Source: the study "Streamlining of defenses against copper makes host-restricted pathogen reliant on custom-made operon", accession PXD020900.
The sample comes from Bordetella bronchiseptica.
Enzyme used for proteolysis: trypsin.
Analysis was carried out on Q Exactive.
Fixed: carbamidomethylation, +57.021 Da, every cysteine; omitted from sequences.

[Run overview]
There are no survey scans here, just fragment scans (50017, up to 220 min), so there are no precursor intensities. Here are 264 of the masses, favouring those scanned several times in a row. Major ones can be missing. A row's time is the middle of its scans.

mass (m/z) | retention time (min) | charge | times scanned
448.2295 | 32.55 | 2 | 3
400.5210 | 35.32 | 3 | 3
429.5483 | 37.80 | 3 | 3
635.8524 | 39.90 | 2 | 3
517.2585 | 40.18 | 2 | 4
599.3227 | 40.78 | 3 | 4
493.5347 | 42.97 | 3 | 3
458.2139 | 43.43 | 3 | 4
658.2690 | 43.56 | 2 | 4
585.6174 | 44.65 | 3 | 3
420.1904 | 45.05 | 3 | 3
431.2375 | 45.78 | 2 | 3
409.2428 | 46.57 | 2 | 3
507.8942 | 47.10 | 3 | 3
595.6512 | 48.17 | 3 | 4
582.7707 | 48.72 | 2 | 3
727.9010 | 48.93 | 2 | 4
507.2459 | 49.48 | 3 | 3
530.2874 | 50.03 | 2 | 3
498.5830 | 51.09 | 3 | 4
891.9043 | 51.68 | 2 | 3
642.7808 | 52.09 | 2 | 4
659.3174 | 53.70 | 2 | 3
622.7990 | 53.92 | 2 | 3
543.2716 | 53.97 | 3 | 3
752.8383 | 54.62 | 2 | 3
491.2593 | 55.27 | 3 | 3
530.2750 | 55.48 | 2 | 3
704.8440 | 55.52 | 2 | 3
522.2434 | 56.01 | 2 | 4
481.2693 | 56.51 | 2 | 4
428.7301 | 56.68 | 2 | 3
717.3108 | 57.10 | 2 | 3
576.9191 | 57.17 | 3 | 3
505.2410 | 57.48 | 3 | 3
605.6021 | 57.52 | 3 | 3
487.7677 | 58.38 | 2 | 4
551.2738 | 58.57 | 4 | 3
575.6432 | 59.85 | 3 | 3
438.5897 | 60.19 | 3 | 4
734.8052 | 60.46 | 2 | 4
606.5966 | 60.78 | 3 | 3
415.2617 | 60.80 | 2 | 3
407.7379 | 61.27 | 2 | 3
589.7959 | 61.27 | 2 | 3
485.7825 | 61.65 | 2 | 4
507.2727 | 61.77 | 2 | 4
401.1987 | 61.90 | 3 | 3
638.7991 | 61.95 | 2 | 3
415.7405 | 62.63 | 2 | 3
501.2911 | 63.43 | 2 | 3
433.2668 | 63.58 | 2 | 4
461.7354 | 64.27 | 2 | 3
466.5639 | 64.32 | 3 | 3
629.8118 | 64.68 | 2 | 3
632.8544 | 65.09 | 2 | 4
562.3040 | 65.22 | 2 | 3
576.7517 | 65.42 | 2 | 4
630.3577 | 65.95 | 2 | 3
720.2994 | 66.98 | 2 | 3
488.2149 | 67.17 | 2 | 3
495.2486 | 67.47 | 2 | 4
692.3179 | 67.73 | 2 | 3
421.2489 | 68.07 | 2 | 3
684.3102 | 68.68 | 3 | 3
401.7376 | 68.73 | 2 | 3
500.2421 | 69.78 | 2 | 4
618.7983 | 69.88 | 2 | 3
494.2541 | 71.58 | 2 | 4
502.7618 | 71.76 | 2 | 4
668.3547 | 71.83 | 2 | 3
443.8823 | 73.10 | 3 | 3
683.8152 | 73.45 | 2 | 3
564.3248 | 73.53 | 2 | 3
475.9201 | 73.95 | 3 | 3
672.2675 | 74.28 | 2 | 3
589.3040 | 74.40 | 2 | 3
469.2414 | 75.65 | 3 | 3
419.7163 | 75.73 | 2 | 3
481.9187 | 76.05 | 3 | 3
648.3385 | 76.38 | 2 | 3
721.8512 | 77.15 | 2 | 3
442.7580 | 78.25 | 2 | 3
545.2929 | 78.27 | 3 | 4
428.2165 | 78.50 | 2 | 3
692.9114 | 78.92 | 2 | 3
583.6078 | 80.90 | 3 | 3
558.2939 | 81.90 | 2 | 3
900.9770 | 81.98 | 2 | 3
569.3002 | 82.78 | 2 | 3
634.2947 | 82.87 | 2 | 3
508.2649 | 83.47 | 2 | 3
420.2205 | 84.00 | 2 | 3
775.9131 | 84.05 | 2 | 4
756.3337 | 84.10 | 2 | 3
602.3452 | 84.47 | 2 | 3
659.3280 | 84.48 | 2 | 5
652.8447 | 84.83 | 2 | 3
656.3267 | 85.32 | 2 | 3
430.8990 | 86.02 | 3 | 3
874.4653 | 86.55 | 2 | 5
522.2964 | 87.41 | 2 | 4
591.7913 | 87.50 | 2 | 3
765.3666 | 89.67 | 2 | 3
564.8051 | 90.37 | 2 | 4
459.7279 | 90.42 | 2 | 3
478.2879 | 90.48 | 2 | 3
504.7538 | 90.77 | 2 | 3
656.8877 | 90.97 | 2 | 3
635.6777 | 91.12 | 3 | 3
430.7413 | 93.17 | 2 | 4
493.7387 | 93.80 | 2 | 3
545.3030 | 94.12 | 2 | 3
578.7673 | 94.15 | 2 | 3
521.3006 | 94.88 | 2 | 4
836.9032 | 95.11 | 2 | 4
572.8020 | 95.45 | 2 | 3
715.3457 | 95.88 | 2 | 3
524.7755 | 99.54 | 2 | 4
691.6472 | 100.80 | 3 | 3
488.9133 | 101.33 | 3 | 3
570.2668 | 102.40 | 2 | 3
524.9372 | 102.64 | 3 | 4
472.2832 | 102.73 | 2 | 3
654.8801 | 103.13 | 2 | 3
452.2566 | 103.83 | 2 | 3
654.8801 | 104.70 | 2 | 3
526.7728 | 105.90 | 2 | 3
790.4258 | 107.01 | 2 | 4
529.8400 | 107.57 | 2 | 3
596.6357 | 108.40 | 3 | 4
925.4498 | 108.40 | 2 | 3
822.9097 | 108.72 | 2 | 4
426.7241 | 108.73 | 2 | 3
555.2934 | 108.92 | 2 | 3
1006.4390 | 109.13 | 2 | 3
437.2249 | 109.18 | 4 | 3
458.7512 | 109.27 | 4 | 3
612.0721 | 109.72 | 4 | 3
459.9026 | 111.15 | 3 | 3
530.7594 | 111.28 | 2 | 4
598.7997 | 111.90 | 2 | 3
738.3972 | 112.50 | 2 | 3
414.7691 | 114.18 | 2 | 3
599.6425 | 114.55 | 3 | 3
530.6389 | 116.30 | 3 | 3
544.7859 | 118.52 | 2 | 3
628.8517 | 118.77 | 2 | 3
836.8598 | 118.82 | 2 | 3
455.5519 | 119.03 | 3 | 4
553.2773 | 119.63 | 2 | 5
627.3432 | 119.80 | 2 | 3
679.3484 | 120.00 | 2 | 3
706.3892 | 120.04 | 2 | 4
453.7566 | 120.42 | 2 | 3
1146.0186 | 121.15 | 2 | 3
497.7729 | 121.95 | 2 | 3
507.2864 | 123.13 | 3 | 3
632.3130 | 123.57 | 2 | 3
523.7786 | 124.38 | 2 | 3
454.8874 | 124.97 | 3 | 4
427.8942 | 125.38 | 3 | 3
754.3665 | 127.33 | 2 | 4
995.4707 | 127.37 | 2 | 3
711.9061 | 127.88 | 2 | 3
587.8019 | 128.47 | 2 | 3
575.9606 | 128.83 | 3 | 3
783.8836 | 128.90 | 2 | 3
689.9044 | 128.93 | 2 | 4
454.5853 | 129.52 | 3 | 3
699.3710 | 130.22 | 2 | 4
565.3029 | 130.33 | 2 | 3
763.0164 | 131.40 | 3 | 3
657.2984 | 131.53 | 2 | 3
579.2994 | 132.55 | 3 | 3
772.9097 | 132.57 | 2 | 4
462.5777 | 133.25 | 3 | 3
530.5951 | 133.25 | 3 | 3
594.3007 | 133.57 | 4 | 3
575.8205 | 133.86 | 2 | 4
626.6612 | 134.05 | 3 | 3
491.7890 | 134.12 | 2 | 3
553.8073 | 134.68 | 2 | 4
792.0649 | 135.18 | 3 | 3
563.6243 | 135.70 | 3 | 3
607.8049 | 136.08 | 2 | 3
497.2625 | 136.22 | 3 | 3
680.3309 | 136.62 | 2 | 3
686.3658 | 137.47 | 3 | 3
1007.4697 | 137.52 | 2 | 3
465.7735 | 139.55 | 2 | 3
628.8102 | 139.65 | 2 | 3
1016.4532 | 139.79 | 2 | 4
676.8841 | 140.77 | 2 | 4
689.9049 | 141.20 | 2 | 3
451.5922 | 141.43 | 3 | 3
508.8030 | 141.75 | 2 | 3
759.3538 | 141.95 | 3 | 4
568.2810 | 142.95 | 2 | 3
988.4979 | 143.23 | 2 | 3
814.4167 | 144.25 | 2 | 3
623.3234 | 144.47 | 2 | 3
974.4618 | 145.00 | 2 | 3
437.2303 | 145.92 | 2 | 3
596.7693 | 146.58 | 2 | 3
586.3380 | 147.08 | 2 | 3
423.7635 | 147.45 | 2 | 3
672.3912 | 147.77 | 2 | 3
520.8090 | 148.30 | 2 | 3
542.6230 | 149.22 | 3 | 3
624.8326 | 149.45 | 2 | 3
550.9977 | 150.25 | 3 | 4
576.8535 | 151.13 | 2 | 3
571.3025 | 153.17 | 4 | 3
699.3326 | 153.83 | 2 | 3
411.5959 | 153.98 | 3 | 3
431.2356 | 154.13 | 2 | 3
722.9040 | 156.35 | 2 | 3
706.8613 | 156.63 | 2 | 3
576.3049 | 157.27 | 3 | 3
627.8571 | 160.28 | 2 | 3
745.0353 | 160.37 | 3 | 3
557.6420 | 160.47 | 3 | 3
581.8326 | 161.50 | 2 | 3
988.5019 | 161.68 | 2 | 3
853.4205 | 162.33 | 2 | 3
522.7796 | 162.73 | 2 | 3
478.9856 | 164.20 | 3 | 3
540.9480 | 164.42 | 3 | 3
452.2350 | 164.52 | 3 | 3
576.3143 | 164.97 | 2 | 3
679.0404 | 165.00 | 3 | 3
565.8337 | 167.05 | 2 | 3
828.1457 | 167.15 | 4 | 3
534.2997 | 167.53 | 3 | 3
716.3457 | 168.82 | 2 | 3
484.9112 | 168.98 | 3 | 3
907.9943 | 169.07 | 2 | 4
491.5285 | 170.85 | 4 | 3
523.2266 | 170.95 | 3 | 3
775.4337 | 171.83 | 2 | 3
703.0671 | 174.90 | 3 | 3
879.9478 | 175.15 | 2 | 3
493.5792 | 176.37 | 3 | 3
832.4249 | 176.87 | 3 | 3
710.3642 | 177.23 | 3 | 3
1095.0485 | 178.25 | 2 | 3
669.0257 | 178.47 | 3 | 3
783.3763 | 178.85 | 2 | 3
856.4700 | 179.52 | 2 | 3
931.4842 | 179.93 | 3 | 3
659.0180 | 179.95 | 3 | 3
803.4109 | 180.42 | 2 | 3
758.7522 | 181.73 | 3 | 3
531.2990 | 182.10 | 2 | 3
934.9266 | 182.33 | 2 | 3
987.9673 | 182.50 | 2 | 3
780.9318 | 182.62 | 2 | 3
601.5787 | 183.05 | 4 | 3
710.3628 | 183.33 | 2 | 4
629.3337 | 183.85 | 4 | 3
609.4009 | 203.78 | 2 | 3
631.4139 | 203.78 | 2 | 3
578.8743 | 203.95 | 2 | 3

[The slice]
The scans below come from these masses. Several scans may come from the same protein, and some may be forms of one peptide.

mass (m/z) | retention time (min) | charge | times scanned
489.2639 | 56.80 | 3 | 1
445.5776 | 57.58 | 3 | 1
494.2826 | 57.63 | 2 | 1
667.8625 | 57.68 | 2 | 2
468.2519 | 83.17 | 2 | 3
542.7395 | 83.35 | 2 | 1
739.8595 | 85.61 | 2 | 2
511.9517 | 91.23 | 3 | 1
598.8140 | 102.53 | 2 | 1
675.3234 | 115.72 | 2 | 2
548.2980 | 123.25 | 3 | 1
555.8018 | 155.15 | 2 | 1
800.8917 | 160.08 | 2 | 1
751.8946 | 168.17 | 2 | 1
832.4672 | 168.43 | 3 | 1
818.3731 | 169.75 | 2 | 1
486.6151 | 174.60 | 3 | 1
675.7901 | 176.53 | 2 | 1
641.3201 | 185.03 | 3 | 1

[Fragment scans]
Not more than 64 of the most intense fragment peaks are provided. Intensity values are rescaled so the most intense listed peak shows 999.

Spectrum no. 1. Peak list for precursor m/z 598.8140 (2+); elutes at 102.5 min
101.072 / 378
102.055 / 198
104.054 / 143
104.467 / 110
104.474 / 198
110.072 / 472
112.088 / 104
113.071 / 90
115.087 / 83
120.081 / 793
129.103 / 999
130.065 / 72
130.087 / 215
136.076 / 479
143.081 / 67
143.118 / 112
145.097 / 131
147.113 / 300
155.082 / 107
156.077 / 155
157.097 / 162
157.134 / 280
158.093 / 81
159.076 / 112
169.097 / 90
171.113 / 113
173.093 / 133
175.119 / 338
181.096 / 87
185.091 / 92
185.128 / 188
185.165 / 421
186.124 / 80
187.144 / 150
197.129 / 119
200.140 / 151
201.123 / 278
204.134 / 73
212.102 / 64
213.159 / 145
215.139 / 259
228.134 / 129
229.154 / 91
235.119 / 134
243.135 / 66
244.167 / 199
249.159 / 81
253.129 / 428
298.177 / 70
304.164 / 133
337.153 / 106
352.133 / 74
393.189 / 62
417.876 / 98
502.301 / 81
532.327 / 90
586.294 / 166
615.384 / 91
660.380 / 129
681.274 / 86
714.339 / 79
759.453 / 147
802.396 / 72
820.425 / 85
What it could be: unknown

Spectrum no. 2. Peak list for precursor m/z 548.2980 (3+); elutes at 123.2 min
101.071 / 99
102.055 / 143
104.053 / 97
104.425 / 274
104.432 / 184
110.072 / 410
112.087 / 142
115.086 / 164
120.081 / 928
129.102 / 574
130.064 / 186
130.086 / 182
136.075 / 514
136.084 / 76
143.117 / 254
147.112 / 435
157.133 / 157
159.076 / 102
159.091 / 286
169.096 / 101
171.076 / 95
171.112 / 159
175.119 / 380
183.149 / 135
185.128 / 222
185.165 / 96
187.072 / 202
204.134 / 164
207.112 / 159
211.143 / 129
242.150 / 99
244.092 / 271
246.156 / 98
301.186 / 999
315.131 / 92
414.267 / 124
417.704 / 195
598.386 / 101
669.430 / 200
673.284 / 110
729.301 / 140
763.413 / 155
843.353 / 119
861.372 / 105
What it could be:
1. TNRDEGSTLALALPGK (0.99)
What each peak is:
  147.112 y1
  204.134 y2
  301.186 y3
  414.267 y4
  598.386 y6
  669.430 y7
  673.284 b6
  861.372 b8
  129.102 y1-H2O
  130.086 y1-NH3
  843.353 b8-H2O
  102.055 imm. E
  112.087 imm. R-NH3

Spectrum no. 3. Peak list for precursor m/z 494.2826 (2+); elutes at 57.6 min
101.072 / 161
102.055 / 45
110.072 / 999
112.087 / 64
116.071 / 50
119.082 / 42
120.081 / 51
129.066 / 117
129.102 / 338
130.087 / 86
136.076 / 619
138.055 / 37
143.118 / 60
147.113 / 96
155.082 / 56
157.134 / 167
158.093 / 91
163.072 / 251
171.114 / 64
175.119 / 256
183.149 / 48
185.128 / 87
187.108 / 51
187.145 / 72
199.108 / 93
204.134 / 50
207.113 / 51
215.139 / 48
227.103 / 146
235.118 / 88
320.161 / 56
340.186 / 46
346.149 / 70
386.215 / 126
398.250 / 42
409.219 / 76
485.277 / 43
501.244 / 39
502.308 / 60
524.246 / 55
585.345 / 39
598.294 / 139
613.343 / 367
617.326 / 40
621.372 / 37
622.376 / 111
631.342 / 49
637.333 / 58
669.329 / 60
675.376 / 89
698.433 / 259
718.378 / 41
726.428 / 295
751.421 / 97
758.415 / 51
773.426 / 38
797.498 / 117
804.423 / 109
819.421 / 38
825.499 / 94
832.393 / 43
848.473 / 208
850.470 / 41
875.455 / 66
What it could be:
1. RLQSQIVSG (0.99)
What each peak is:
  163.072 y2
  718.378 y7
  398.250 b3
  485.277 b4
  613.343 b5
  726.428 b6
  825.499 b7
  585.345 a5
  698.433 a6
  797.498 a7
  101.072 imm. Q
  112.087 imm. R-NH3

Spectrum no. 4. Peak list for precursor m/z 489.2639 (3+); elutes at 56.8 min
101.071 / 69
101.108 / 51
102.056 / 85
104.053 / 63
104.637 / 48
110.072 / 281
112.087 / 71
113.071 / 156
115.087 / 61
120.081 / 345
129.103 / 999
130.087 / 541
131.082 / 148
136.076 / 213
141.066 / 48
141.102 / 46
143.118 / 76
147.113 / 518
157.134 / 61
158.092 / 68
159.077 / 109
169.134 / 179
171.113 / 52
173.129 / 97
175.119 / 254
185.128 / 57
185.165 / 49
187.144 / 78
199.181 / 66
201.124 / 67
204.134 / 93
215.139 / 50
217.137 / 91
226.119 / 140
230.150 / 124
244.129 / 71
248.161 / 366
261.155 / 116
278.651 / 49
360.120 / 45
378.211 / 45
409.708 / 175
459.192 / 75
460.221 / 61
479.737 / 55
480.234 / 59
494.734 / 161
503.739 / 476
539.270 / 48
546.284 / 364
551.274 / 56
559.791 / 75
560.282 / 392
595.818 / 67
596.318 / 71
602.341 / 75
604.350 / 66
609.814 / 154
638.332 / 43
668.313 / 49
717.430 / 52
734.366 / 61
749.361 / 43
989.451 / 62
What it could be:
1. RRNEEFSSIVTK (0.99)
What each peak is:
  147.113 y1
  248.161 y2
  278.651 b4++
  460.221 b7++
  503.739 b8++
  560.282 b9++
  609.814 b10++
  129.103 y1-H2O
  130.087 y1-NH3
  230.150 y2-H2O
  539.270 b4-NH3
  668.313 b5-NH3
  989.451 b8-NH3
  494.734 b8-H2O++
  551.274 b9-H2O++
  101.108 imm. K
  102.056 imm. E
  112.087 imm. R-NH3
  120.081 imm. F

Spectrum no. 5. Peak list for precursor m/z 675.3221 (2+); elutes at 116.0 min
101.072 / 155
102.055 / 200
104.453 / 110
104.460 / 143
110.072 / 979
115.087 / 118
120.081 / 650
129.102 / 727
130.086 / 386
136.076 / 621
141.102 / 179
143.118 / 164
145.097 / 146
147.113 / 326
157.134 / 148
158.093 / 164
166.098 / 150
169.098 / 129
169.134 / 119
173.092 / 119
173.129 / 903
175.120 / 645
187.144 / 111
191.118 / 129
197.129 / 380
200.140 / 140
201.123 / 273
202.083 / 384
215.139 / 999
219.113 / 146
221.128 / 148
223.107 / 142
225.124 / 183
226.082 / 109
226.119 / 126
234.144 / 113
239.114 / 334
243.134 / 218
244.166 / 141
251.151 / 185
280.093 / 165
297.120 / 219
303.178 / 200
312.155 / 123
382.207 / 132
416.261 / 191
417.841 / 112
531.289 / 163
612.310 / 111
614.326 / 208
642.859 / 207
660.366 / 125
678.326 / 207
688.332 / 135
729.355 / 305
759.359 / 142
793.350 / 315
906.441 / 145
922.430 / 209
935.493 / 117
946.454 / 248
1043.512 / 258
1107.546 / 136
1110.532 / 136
What it could be:
1. ELSNLDM[Oxidation]DLQR (0.99)
What each peak is:
  175.120 y1
  303.178 y2
  416.261 y3
  531.289 y4
  678.326 y5
  793.350 y6
  906.441 y7
  243.134 b2
  158.093 y1-NH3
  614.326 y5-CH4SO
  729.355 y6-CH4SO
  1043.512 y9-CH4SO
  225.124 b2-H2O
  312.155 b3-H2O
  102.055 a1
  215.139 a2
  101.072 imm. Q

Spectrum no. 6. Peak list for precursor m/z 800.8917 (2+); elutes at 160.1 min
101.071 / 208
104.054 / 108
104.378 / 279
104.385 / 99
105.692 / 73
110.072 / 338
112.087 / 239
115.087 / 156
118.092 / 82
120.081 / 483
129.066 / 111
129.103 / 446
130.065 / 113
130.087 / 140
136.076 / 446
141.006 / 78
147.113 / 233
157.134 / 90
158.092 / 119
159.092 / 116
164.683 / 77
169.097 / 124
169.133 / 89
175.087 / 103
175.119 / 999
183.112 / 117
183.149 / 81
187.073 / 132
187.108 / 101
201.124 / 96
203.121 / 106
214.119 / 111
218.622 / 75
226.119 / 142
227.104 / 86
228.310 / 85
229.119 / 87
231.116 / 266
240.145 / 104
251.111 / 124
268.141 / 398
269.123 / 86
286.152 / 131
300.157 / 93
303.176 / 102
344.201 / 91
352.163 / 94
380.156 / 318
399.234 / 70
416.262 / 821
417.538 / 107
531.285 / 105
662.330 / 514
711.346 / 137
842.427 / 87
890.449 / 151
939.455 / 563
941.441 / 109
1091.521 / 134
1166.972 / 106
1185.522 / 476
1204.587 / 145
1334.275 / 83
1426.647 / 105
Against scan 5, this peptide measures about 251.14 Da heavier. Recurring here: scan 5's y1, y2, y3 and y4.
What it could be:
1. [Gln->pyro-Glu]-QRELSNLDMDLQR (0.99)
What each peak is:
  175.119 y1
  303.176 y2
  416.262 y3
  531.285 y4
  662.330 y5
  890.449 y7
  1091.521 y9
  1204.587 y10
  268.141 b2
  711.346 b6
  939.455 b8
  1185.522 b10
  1426.647 b12
  158.092 y1-NH3
  286.152 y2-NH3
  399.234 y3-NH3
  251.111 b2-NH3
  380.156 b3-NH3
  240.145 a2
  183.112 LS-H2O internal
  201.124 LS internal
  229.119 LD internal
  101.071 imm. Q
  104.054 imm. M
  112.087 imm. R-NH3

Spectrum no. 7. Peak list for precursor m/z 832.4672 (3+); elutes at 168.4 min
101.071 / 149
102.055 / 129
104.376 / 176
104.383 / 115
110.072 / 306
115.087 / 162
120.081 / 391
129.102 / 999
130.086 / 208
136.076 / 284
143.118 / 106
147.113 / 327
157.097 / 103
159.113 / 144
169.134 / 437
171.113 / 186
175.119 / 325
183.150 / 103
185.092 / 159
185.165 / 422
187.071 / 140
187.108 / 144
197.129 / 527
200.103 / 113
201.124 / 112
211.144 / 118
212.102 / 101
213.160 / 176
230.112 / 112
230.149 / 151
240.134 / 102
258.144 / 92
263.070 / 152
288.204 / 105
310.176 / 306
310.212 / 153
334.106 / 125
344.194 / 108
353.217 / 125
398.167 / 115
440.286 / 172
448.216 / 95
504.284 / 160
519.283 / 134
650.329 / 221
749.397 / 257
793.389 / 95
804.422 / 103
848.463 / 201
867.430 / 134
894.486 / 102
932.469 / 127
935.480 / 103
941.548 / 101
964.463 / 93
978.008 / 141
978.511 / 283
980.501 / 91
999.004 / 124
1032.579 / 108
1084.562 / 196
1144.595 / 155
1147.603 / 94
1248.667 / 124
What it could be:
1. TKPVLPPGPVMVDVAGTTLTKDEK with an M+2 precursor (0.55)
2. anything else (0.45)
What each peak is:
  147.113 y1
  519.283 y4
  978.008 y19++
  230.149 b2
  129.102 y1-H2O
  130.086 y1-NH3
  258.144 y2-H2O
  310.176 b3-NH3
  102.055 imm. E
  978.511 y19++ M+1

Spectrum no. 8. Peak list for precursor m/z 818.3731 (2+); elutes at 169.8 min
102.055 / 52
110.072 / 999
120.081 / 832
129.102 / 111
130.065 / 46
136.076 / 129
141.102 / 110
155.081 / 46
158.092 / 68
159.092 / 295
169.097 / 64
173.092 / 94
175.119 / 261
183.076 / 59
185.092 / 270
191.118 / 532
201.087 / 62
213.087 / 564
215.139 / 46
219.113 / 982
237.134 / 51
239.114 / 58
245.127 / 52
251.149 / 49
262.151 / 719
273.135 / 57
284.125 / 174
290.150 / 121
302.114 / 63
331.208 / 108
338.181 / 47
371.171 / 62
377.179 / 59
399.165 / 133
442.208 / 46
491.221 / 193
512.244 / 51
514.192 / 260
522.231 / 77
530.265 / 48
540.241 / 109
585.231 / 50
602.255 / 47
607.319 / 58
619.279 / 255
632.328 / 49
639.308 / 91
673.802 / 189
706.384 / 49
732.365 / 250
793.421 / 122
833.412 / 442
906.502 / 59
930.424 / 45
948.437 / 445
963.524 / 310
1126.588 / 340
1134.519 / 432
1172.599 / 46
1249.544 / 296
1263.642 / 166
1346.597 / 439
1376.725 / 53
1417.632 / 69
What it could be:
1. FAAPDWDTLQNDSR (0.99)
What each peak is:
  175.119 y1
  262.151 y2
  377.179 y3
  491.221 y4
  619.279 y5
  732.365 y6
  833.412 y7
  948.437 y8
  1134.519 y9
  1249.544 y10
  1346.597 y11
  673.802 y11++
  1417.632 y12
  219.113 b2
  290.150 b3
  158.092 y1-NH3
  245.127 y2-NH3
  602.255 y5-NH3
  930.424 y8-H2O
  191.118 a2
  141.102 AP-CO internal
  169.097 AP internal
  185.092 PD-CO internal
  213.087 PD internal
  215.139 TL internal
  284.125 APD internal
  302.114 DW internal
  399.165 PDW internal
  514.192 PDWD internal
  120.081 imm. F
  159.092 imm. W

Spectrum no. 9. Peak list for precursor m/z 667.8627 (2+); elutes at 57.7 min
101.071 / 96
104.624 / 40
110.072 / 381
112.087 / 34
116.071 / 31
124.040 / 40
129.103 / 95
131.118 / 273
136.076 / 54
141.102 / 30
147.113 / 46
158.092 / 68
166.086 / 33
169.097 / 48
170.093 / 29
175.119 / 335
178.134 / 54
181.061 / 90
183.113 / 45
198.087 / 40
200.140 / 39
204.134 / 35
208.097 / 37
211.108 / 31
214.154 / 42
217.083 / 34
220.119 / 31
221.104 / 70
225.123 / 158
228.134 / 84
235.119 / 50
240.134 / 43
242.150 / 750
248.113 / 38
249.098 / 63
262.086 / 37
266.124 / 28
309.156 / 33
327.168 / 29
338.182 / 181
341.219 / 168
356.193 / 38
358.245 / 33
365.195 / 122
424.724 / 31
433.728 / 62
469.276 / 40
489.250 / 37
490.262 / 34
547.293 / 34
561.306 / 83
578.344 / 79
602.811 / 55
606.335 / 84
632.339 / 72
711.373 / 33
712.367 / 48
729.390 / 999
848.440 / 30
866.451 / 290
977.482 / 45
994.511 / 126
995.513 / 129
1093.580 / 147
What it could be:
1. LQVQHPAASVER (0.99)
What each peak is:
  175.119 y1
  490.262 y4
  561.306 y5
  632.339 y6
  729.390 y7
  365.195 y7++
  866.451 y8
  433.728 y8++
  994.511 y9
  1093.580 y10
  547.293 y10++
  242.150 b2
  341.219 b3
  469.276 b4
  606.335 b5
  158.092 y1-NH3
  711.373 y7-H2O
  712.367 y7-NH3
  356.193 y7-H2O++
  848.440 y8-H2O
  424.724 y8-H2O++
  977.482 y9-NH3
  489.250 y9-NH3++
  602.811 y11-NH3++
  225.123 b2-NH3
  214.154 a2
  578.344 a5
  141.102 PA-CO internal
  169.097 PA internal
  200.140 QV-CO internal
  228.134 QV internal
  235.119 HP internal
  240.134 PAA internal
  266.124 QH internal
  327.168 PAAS internal
  101.071 imm. Q
  110.072 imm. H
  112.087 imm. R-NH3
  995.513 y9 M+1

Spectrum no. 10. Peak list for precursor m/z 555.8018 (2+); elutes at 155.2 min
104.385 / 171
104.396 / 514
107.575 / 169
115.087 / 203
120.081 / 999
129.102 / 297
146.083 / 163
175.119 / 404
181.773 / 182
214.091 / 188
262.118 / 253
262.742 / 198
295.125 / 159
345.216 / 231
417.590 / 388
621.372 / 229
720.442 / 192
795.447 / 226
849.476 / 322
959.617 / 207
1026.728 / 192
What it could be:
1. FNEVFLVSR (0.99)
What each peak is:
  175.119 y1
  621.372 y5
  720.442 y6
  849.476 y7
  262.118 b2
  120.081 imm. F

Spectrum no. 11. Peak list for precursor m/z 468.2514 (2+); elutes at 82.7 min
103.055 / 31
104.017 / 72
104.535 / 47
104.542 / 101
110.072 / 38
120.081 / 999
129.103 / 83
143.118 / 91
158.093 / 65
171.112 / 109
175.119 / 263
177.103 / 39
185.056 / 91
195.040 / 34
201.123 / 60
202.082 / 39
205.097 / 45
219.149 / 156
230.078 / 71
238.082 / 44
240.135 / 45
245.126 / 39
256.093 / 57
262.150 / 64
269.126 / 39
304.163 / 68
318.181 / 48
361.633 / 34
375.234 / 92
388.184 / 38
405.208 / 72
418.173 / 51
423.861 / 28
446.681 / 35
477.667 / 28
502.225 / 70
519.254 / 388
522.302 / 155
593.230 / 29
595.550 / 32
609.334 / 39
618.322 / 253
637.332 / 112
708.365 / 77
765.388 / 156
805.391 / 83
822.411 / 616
What it could be:
1. IGFVNTER (0.99)
What each peak is:
  175.119 y1
  304.163 y2
  405.208 y3
  519.254 y4
  618.322 y5
  765.388 y6
  822.411 y7
  171.112 b2
  318.181 b3
  158.093 y1-NH3
  388.184 y3-NH3
  502.225 y4-NH3
  805.391 y7-NH3
  143.118 a2
  177.103 GF-CO internal
  205.097 GF internal
  120.081 imm. F
Likely co-fragmented peptide: DNADFISR/2 at m/z 469.22, with b2 230.078, y2 262.150, y3 375.234, y4 522.302, y5 637.332, y6 708.365

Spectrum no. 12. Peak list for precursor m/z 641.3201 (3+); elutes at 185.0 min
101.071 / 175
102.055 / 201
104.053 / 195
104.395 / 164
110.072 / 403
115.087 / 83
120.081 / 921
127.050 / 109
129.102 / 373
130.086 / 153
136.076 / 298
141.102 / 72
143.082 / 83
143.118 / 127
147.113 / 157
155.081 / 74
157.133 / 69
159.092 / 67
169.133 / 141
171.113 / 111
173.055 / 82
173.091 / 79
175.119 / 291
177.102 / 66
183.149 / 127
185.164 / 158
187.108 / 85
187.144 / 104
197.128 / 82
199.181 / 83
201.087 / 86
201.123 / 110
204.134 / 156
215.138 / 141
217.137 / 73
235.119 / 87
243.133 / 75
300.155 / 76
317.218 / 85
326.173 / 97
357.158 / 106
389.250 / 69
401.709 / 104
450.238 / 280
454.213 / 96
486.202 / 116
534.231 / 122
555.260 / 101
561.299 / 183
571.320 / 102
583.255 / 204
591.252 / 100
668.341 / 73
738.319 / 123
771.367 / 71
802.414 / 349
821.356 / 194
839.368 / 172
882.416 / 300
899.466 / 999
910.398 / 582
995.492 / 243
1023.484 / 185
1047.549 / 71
What it could be:
1. FRDDGFTALPPMQELGK (0.99)
What each peak is:
  147.113 y1
  204.134 y2
  317.218 y3
  802.414 y7
  401.709 y7++
  899.466 y8
  450.238 y8++
  534.231 b4
  591.252 b5
  738.319 b6
  839.368 b7
  910.398 b8
  1023.484 b9
  129.102 y1-H2O
  130.086 y1-NH3
  187.108 y2-NH3
  821.356 b7-H2O
  995.492 a9
  143.118 LG-CO internal
  155.081 TA-H2O internal
  171.113 LG internal
  173.055 DG internal
  173.091 TA internal
  215.138 EL-CO internal
  243.133 EL internal
  300.155 ELG internal
  357.158 PMQ internal
  454.213 PPMQ internal
  486.202 PMQE internal
  583.255 PPMQE internal
  101.071 imm. Q
  102.055 imm. E
  104.053 imm. M
  120.081 imm. F

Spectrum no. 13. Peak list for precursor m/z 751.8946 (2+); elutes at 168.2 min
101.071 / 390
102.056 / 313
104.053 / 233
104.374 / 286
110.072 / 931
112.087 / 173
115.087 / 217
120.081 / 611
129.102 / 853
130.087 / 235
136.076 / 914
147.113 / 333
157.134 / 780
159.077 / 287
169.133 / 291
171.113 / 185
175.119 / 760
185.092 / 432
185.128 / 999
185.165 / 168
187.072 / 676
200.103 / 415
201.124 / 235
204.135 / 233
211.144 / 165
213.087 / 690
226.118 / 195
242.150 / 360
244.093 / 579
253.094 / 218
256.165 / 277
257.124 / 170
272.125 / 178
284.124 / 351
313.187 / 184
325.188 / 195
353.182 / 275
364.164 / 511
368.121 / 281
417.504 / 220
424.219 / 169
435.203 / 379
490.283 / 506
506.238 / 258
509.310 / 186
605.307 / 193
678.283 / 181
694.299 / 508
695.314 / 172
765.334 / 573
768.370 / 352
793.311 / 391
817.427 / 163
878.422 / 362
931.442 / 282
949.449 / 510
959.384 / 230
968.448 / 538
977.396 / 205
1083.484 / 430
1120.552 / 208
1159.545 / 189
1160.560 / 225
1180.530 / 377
What it could be:
1. ALAQGLALAGMAACGK (0.99)
What each peak is:
  147.113 y1
  204.135 y2
  364.164 y3
  435.203 y4
  506.238 y5
  694.299 y7
  765.334 y8
  878.422 y9
  949.449 y10
  185.128 b2
  256.165 b3
  129.102 y1-H2O
  130.087 y1-NH3
  424.219 b5-NH3
  157.134 a2
  242.150 GLA internal
  257.124 AQG internal
  313.187 LAQ internal
  101.071 imm. Q
  104.053 imm. M
Likely co-fragmented peptide: YYVHDDPSVPDAEYDALMR/3 at m/z 752.67, with y1 175.119, y4 490.283, y5 605.307, b5 678.283, y6 768.370, b6 793.311, y8 968.448, b8 977.396, y9 1083.484, y10 1180.530

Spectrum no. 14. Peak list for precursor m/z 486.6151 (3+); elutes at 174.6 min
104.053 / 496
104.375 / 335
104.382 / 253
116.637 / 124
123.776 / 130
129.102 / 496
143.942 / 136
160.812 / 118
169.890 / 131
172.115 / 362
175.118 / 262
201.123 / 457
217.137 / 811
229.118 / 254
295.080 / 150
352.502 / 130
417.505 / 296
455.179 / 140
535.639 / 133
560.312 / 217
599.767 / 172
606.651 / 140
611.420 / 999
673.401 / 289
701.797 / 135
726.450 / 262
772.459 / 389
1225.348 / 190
What it could be:
1. IDITDKVIQSLGR (0.90)
What each peak is:
  175.118 y1
  560.312 y5
  673.401 y6
  772.459 y7
  229.118 b2
  201.123 a2

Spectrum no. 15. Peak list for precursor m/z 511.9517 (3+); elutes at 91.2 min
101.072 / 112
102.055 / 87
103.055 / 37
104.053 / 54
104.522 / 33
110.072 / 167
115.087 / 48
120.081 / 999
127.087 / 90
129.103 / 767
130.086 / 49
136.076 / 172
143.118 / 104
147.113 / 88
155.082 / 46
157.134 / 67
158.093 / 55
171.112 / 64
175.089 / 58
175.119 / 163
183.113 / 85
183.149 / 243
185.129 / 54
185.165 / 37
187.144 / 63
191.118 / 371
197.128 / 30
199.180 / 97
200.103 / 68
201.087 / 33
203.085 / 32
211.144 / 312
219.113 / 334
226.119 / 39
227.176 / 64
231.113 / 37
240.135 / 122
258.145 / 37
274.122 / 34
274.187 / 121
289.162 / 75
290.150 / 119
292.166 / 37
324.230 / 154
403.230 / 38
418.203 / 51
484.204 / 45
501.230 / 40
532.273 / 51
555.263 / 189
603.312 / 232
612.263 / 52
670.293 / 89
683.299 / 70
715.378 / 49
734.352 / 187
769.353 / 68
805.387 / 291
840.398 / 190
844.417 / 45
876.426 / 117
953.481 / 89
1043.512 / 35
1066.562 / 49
What it could be:
1. KEPLLIAVDHEGGR (0.99)
What each peak is:
  175.119 y1
  289.162 y3
  418.203 y4
  555.263 y5
  670.293 y6
  769.353 y7
  840.398 y8
  953.481 y9
  1066.562 y10
  258.145 b2
  158.093 y1-NH3
  240.135 b2-H2O
  102.055 imm. E
  110.072 imm. H
Likely co-fragmented peptide: FAAMAEEVR/2 at m/z 512.25, with b2 219.113, y2 274.187, b3 290.150, y3 403.230, y4 532.273, y5 603.312, y6 734.352, y7 805.387, y8 876.426

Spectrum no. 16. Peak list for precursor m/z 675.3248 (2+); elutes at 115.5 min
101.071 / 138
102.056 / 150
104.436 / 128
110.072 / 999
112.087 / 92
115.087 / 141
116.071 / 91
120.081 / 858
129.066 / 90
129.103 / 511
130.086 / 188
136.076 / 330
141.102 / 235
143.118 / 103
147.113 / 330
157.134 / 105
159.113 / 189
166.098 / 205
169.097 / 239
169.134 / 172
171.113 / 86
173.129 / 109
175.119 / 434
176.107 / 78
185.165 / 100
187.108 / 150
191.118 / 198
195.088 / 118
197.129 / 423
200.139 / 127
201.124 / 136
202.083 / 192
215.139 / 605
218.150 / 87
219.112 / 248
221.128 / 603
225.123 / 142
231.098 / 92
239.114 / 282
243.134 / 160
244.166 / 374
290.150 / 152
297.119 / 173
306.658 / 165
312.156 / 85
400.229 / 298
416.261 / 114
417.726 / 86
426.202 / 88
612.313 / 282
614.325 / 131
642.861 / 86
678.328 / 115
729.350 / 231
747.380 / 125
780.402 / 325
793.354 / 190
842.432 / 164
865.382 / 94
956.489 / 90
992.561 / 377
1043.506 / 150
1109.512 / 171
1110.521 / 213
Same precursor as scan 5. The peaks in common include scan 5's b2, y1, y3, y5 and y6.
What it could be:
1. ELSNLDM[Oxidation]DLQR (0.90)
What each peak is:
  175.119 y1
  416.261 y3
  678.328 y5
  793.354 y6
  243.134 b2
  614.325 y5-CH4SO
  729.350 y6-CH4SO
  956.489 y8-CH4SO
  225.123 b2-H2O
  312.156 b3-H2O
  426.202 b4-H2O
  102.056 a1
  215.139 a2
  101.071 imm. Q
  112.087 imm. R-NH3

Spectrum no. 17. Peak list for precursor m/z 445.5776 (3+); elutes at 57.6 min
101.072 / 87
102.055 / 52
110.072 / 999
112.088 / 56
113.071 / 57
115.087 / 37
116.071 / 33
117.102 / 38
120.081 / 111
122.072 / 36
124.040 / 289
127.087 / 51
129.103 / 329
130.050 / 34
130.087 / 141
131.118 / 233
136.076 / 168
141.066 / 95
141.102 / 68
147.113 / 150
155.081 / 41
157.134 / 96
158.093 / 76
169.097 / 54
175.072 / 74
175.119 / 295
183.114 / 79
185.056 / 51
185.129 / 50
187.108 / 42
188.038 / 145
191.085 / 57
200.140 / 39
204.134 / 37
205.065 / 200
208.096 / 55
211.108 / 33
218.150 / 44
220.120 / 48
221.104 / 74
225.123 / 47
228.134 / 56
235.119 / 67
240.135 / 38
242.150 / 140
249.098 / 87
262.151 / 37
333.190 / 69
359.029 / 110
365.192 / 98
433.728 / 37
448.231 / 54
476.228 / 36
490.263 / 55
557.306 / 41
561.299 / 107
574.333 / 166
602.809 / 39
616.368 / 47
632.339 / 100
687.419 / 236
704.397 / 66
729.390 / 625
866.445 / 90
The same neutral mass as scan 9, at another charge and at about the same time. Shared peaks include scan 9's b2, y1, y4, y5, y6, y7, y8 and y8++.
What it could be:
1. LQVQHPAASVER (0.99)
What each peak is:
  175.119 y1
  490.263 y4
  561.299 y5
  632.339 y6
  729.390 y7
  866.445 y8
  433.728 y8++
  242.150 b2
  158.093 y1-NH3
  602.809 y11-NH3++
  225.123 b2-NH3
  240.135 PAA internal
  365.192 VQH internal
  101.072 imm. Q
  102.055 imm. E
  110.072 imm. H
  112.088 imm. R-NH3

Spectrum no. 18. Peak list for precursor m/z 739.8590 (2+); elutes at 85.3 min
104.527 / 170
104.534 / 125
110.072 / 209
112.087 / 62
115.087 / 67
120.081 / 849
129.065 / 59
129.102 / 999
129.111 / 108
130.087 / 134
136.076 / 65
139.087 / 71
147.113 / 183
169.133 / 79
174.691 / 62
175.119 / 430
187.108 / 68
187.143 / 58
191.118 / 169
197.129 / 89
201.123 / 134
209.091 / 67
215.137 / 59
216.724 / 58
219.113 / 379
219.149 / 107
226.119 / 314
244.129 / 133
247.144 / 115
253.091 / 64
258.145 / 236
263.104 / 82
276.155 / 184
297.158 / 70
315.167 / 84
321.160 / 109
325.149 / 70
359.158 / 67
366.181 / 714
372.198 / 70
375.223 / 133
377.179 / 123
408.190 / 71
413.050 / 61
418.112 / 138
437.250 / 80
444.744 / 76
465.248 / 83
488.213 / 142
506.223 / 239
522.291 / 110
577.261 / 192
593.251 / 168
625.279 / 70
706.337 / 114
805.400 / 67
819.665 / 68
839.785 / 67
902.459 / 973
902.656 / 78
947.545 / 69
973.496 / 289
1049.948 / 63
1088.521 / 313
What it could be:
1. FDKDAPVLSESDR (0.99)
What each peak is:
  175.119 y1
  377.179 y3
  593.251 y5
  706.337 y6
  805.400 y7
  902.459 y8
  1088.521 y10
  263.104 b2
  506.223 b4
  577.261 b5
  973.496 b9
  488.213 b4-H2O
  315.167 KDA internal
  359.158 DKD internal
  112.087 imm. R-NH3
  120.081 imm. F

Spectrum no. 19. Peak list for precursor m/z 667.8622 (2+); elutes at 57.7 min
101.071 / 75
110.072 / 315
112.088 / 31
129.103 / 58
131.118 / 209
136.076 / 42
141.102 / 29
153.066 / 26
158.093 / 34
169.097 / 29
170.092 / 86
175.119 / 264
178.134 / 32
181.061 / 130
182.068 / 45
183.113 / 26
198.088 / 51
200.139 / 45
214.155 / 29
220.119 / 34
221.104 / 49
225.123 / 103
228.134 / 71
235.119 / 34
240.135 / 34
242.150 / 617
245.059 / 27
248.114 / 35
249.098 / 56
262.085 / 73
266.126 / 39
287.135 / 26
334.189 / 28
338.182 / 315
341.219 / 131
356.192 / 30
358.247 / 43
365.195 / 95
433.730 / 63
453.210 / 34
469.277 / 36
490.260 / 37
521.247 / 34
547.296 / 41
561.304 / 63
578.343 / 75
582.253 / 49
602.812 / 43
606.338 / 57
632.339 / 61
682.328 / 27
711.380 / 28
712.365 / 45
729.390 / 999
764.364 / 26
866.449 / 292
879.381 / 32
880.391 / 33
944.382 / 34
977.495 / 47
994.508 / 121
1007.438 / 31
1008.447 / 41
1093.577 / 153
Same precursor as scan 9 and at about the same time. Shared peaks include that scan's y6, y7, y7++, y8, y8++, y9, y10 and y10++.
What it could be:
1. LQVQHPAASVER (0.99)
What each peak is:
  175.119 y1
  490.260 y4
  561.304 y5
  632.339 y6
  729.390 y7
  365.195 y7++
  866.449 y8
  433.730 y8++
  994.508 y9
  1093.577 y10
  547.296 y10++
  242.150 b2
  341.219 b3
  469.277 b4
  606.338 b5
  158.093 y1-NH3
  287.135 y2-NH3
  711.380 y7-H2O
  712.365 y7-NH3
  356.192 y7-H2O++
  602.812 y11-NH3++
  225.123 b2-NH3
  214.155 a2
  578.343 a5
  141.102 PA-CO internal
  169.097 PA internal
  200.139 QV-CO internal
  228.134 QV internal
  235.119 HP internal
  240.135 PAA internal
  266.126 QH internal
  101.071 imm. Q
  110.072 imm. H
  112.088 imm. R-NH3

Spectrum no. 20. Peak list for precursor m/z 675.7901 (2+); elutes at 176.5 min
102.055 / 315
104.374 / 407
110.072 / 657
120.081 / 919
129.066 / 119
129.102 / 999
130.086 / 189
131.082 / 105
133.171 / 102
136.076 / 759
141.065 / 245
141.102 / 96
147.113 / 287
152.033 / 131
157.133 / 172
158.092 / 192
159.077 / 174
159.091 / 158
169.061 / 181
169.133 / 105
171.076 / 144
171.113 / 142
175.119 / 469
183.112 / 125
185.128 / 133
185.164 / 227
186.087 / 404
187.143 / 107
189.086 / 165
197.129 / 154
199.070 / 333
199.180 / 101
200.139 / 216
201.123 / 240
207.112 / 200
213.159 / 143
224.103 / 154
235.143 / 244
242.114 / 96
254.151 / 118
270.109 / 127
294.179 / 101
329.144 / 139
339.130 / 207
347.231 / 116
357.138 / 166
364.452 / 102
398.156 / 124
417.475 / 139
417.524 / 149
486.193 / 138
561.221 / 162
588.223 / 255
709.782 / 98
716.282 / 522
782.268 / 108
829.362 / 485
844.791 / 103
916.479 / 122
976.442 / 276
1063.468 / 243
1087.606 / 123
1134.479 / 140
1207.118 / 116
What it could be: not identified

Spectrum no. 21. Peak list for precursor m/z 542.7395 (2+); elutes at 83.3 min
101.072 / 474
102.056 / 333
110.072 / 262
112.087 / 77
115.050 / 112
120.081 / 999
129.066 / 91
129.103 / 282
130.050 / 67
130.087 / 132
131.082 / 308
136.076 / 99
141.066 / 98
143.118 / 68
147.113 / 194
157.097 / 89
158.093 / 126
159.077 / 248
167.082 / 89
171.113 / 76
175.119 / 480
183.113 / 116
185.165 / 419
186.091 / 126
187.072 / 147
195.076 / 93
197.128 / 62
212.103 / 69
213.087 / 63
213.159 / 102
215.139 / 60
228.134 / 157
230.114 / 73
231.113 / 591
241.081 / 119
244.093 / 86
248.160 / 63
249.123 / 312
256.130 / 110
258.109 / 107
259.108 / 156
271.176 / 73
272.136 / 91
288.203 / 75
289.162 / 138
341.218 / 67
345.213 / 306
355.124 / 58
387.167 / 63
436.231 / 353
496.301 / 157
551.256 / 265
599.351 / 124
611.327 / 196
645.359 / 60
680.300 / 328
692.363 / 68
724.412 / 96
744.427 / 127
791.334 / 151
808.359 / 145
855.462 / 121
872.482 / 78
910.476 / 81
What it could be:
1. EFQEDFNR (0.99)
What each peak is:
  175.119 y1
  289.162 y2
  436.231 y3
  551.256 y4
  680.300 y5
  808.359 y6
  158.093 y1-NH3
  272.136 y2-NH3
  791.334 y6-NH3
  259.108 b2-H2O
  387.167 b3-H2O
  102.056 a1
  249.123 a2
  101.072 imm. Q
  112.087 imm. R-NH3
  120.081 imm. F
Likely co-fragmented peptide: GGEGTQDAGEIDAHLR/3 at m/z 542.59, with b2 115.050, b3 244.093, y2 288.203, y4 496.301, y5 611.327, y6 724.412, y8 910.476

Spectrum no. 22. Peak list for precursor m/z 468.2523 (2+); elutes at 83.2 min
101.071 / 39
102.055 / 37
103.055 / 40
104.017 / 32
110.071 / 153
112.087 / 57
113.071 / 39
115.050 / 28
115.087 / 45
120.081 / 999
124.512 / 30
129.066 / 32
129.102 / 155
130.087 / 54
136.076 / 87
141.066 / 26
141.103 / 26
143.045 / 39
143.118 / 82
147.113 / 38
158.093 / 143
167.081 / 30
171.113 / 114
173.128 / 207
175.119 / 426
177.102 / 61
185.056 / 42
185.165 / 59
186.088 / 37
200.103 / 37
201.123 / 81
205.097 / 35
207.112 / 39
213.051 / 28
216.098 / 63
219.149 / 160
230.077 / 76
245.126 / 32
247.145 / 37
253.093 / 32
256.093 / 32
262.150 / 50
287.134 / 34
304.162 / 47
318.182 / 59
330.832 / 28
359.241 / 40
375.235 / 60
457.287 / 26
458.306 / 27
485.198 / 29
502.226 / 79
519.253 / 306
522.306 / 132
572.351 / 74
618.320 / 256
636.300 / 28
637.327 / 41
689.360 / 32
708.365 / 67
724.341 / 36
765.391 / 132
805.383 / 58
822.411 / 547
Same precursor as scan 11. Recurring here: scan 11's b2, b3, y1, y2, y4, y5, y6 and y7.
What it could be:
1. IGFVNTER (0.99)
What each peak is:
  175.119 y1
  304.162 y2
  519.253 y4
  618.320 y5
  765.391 y6
  822.411 y7
  171.113 b2
  318.182 b3
  158.093 y1-NH3
  287.134 y2-NH3
  502.226 y4-NH3
  805.383 y7-NH3
  143.118 a2
  177.102 GF-CO internal
  205.097 GF internal
  216.098 NT internal
  219.149 FV-CO internal
  247.145 FV internal
  102.055 imm. E
  112.087 imm. R-NH3
  120.081 imm. F

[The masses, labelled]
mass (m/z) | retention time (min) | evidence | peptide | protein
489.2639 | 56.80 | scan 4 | RRNEEFSSIVTK | Outer membrane protein, OmpH-like protein (A0ABR4RID9)
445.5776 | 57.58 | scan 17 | LQVQHPAASVER | nagZ
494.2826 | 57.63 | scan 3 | RLQSQIVSG | nagZ
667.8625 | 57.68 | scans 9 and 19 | LQVQHPAASVER | nagZ
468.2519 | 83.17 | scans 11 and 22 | IGFVNTER | Outer membrane protein, OmpH-like protein (A0ABR4RID9)
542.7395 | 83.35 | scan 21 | EFQEDFNR | Outer membrane protein, OmpH-like protein (A0ABR4RID9)
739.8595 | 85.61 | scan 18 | FDKDAPVLSESDR | Outer membrane protein, OmpH-like protein (A0ABR4RID9)
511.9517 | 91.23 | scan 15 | KEPLLIAVDHEGGR | nagZ
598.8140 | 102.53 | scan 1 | no label | -
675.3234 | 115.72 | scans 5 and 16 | ELSNLDM[Oxidation]DLQR | Outer membrane protein, OmpH-like protein (A0ABR4RID9)
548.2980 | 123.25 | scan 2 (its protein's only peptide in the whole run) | TNRDEGSTLALALPGK | ABC transporter, solute-binding protein (A0ABR4RDS0) (rests on one peptide)
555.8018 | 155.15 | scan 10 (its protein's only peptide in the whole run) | FNEVFLVSR | Lipid A biosynthesis (KDO)2-(Lauroyl)-lipid IVA acyltransferase (A0ABR4RF78) (rests on one peptide)
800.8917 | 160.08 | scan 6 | [Gln->pyro-Glu]-QRELSNLDMDLQR | Outer membrane protein, OmpH-like protein (A0ABR4RID9)
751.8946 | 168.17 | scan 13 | ALAQGLALAGMAACGK | nagZ
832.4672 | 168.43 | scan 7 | TKPVLPPGPVMVDVAGTTLTKDEK with an M+2 precursor (uncertain) | nagZ, if the peptide is right
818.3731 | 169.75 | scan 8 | FAAPDWDTLQNDSR | nagZ
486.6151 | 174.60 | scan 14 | IDITDKVIQSLGR | Outer membrane protein, OmpH-like protein (A0ABR4RID9)
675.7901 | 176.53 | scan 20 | no label | -
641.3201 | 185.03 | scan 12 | FRDDGFTALPPMQELGK | nagZ

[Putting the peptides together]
- Scans 3, 8, 9, 12, 13, 15, 17 and 19: 6 peptides of Beta-hexosaminidase (nagZ, Q7WH65). These scans cover residues 66-79, 83-99, 164-179, 307-318, 326-339 and 345-353 of its 353 residues. Scan 7 may belong here too.
- Scans 4, 5, 6, 11, 14, 16, 18, 21 and 22: 7 peptides of Outer membrane protein, OmpH-like protein (L490_2417, A0ABR4RID9). These scans cover residues 49-56, 96-108, 112-124, 128-147 and 175-187 of its 187 residues.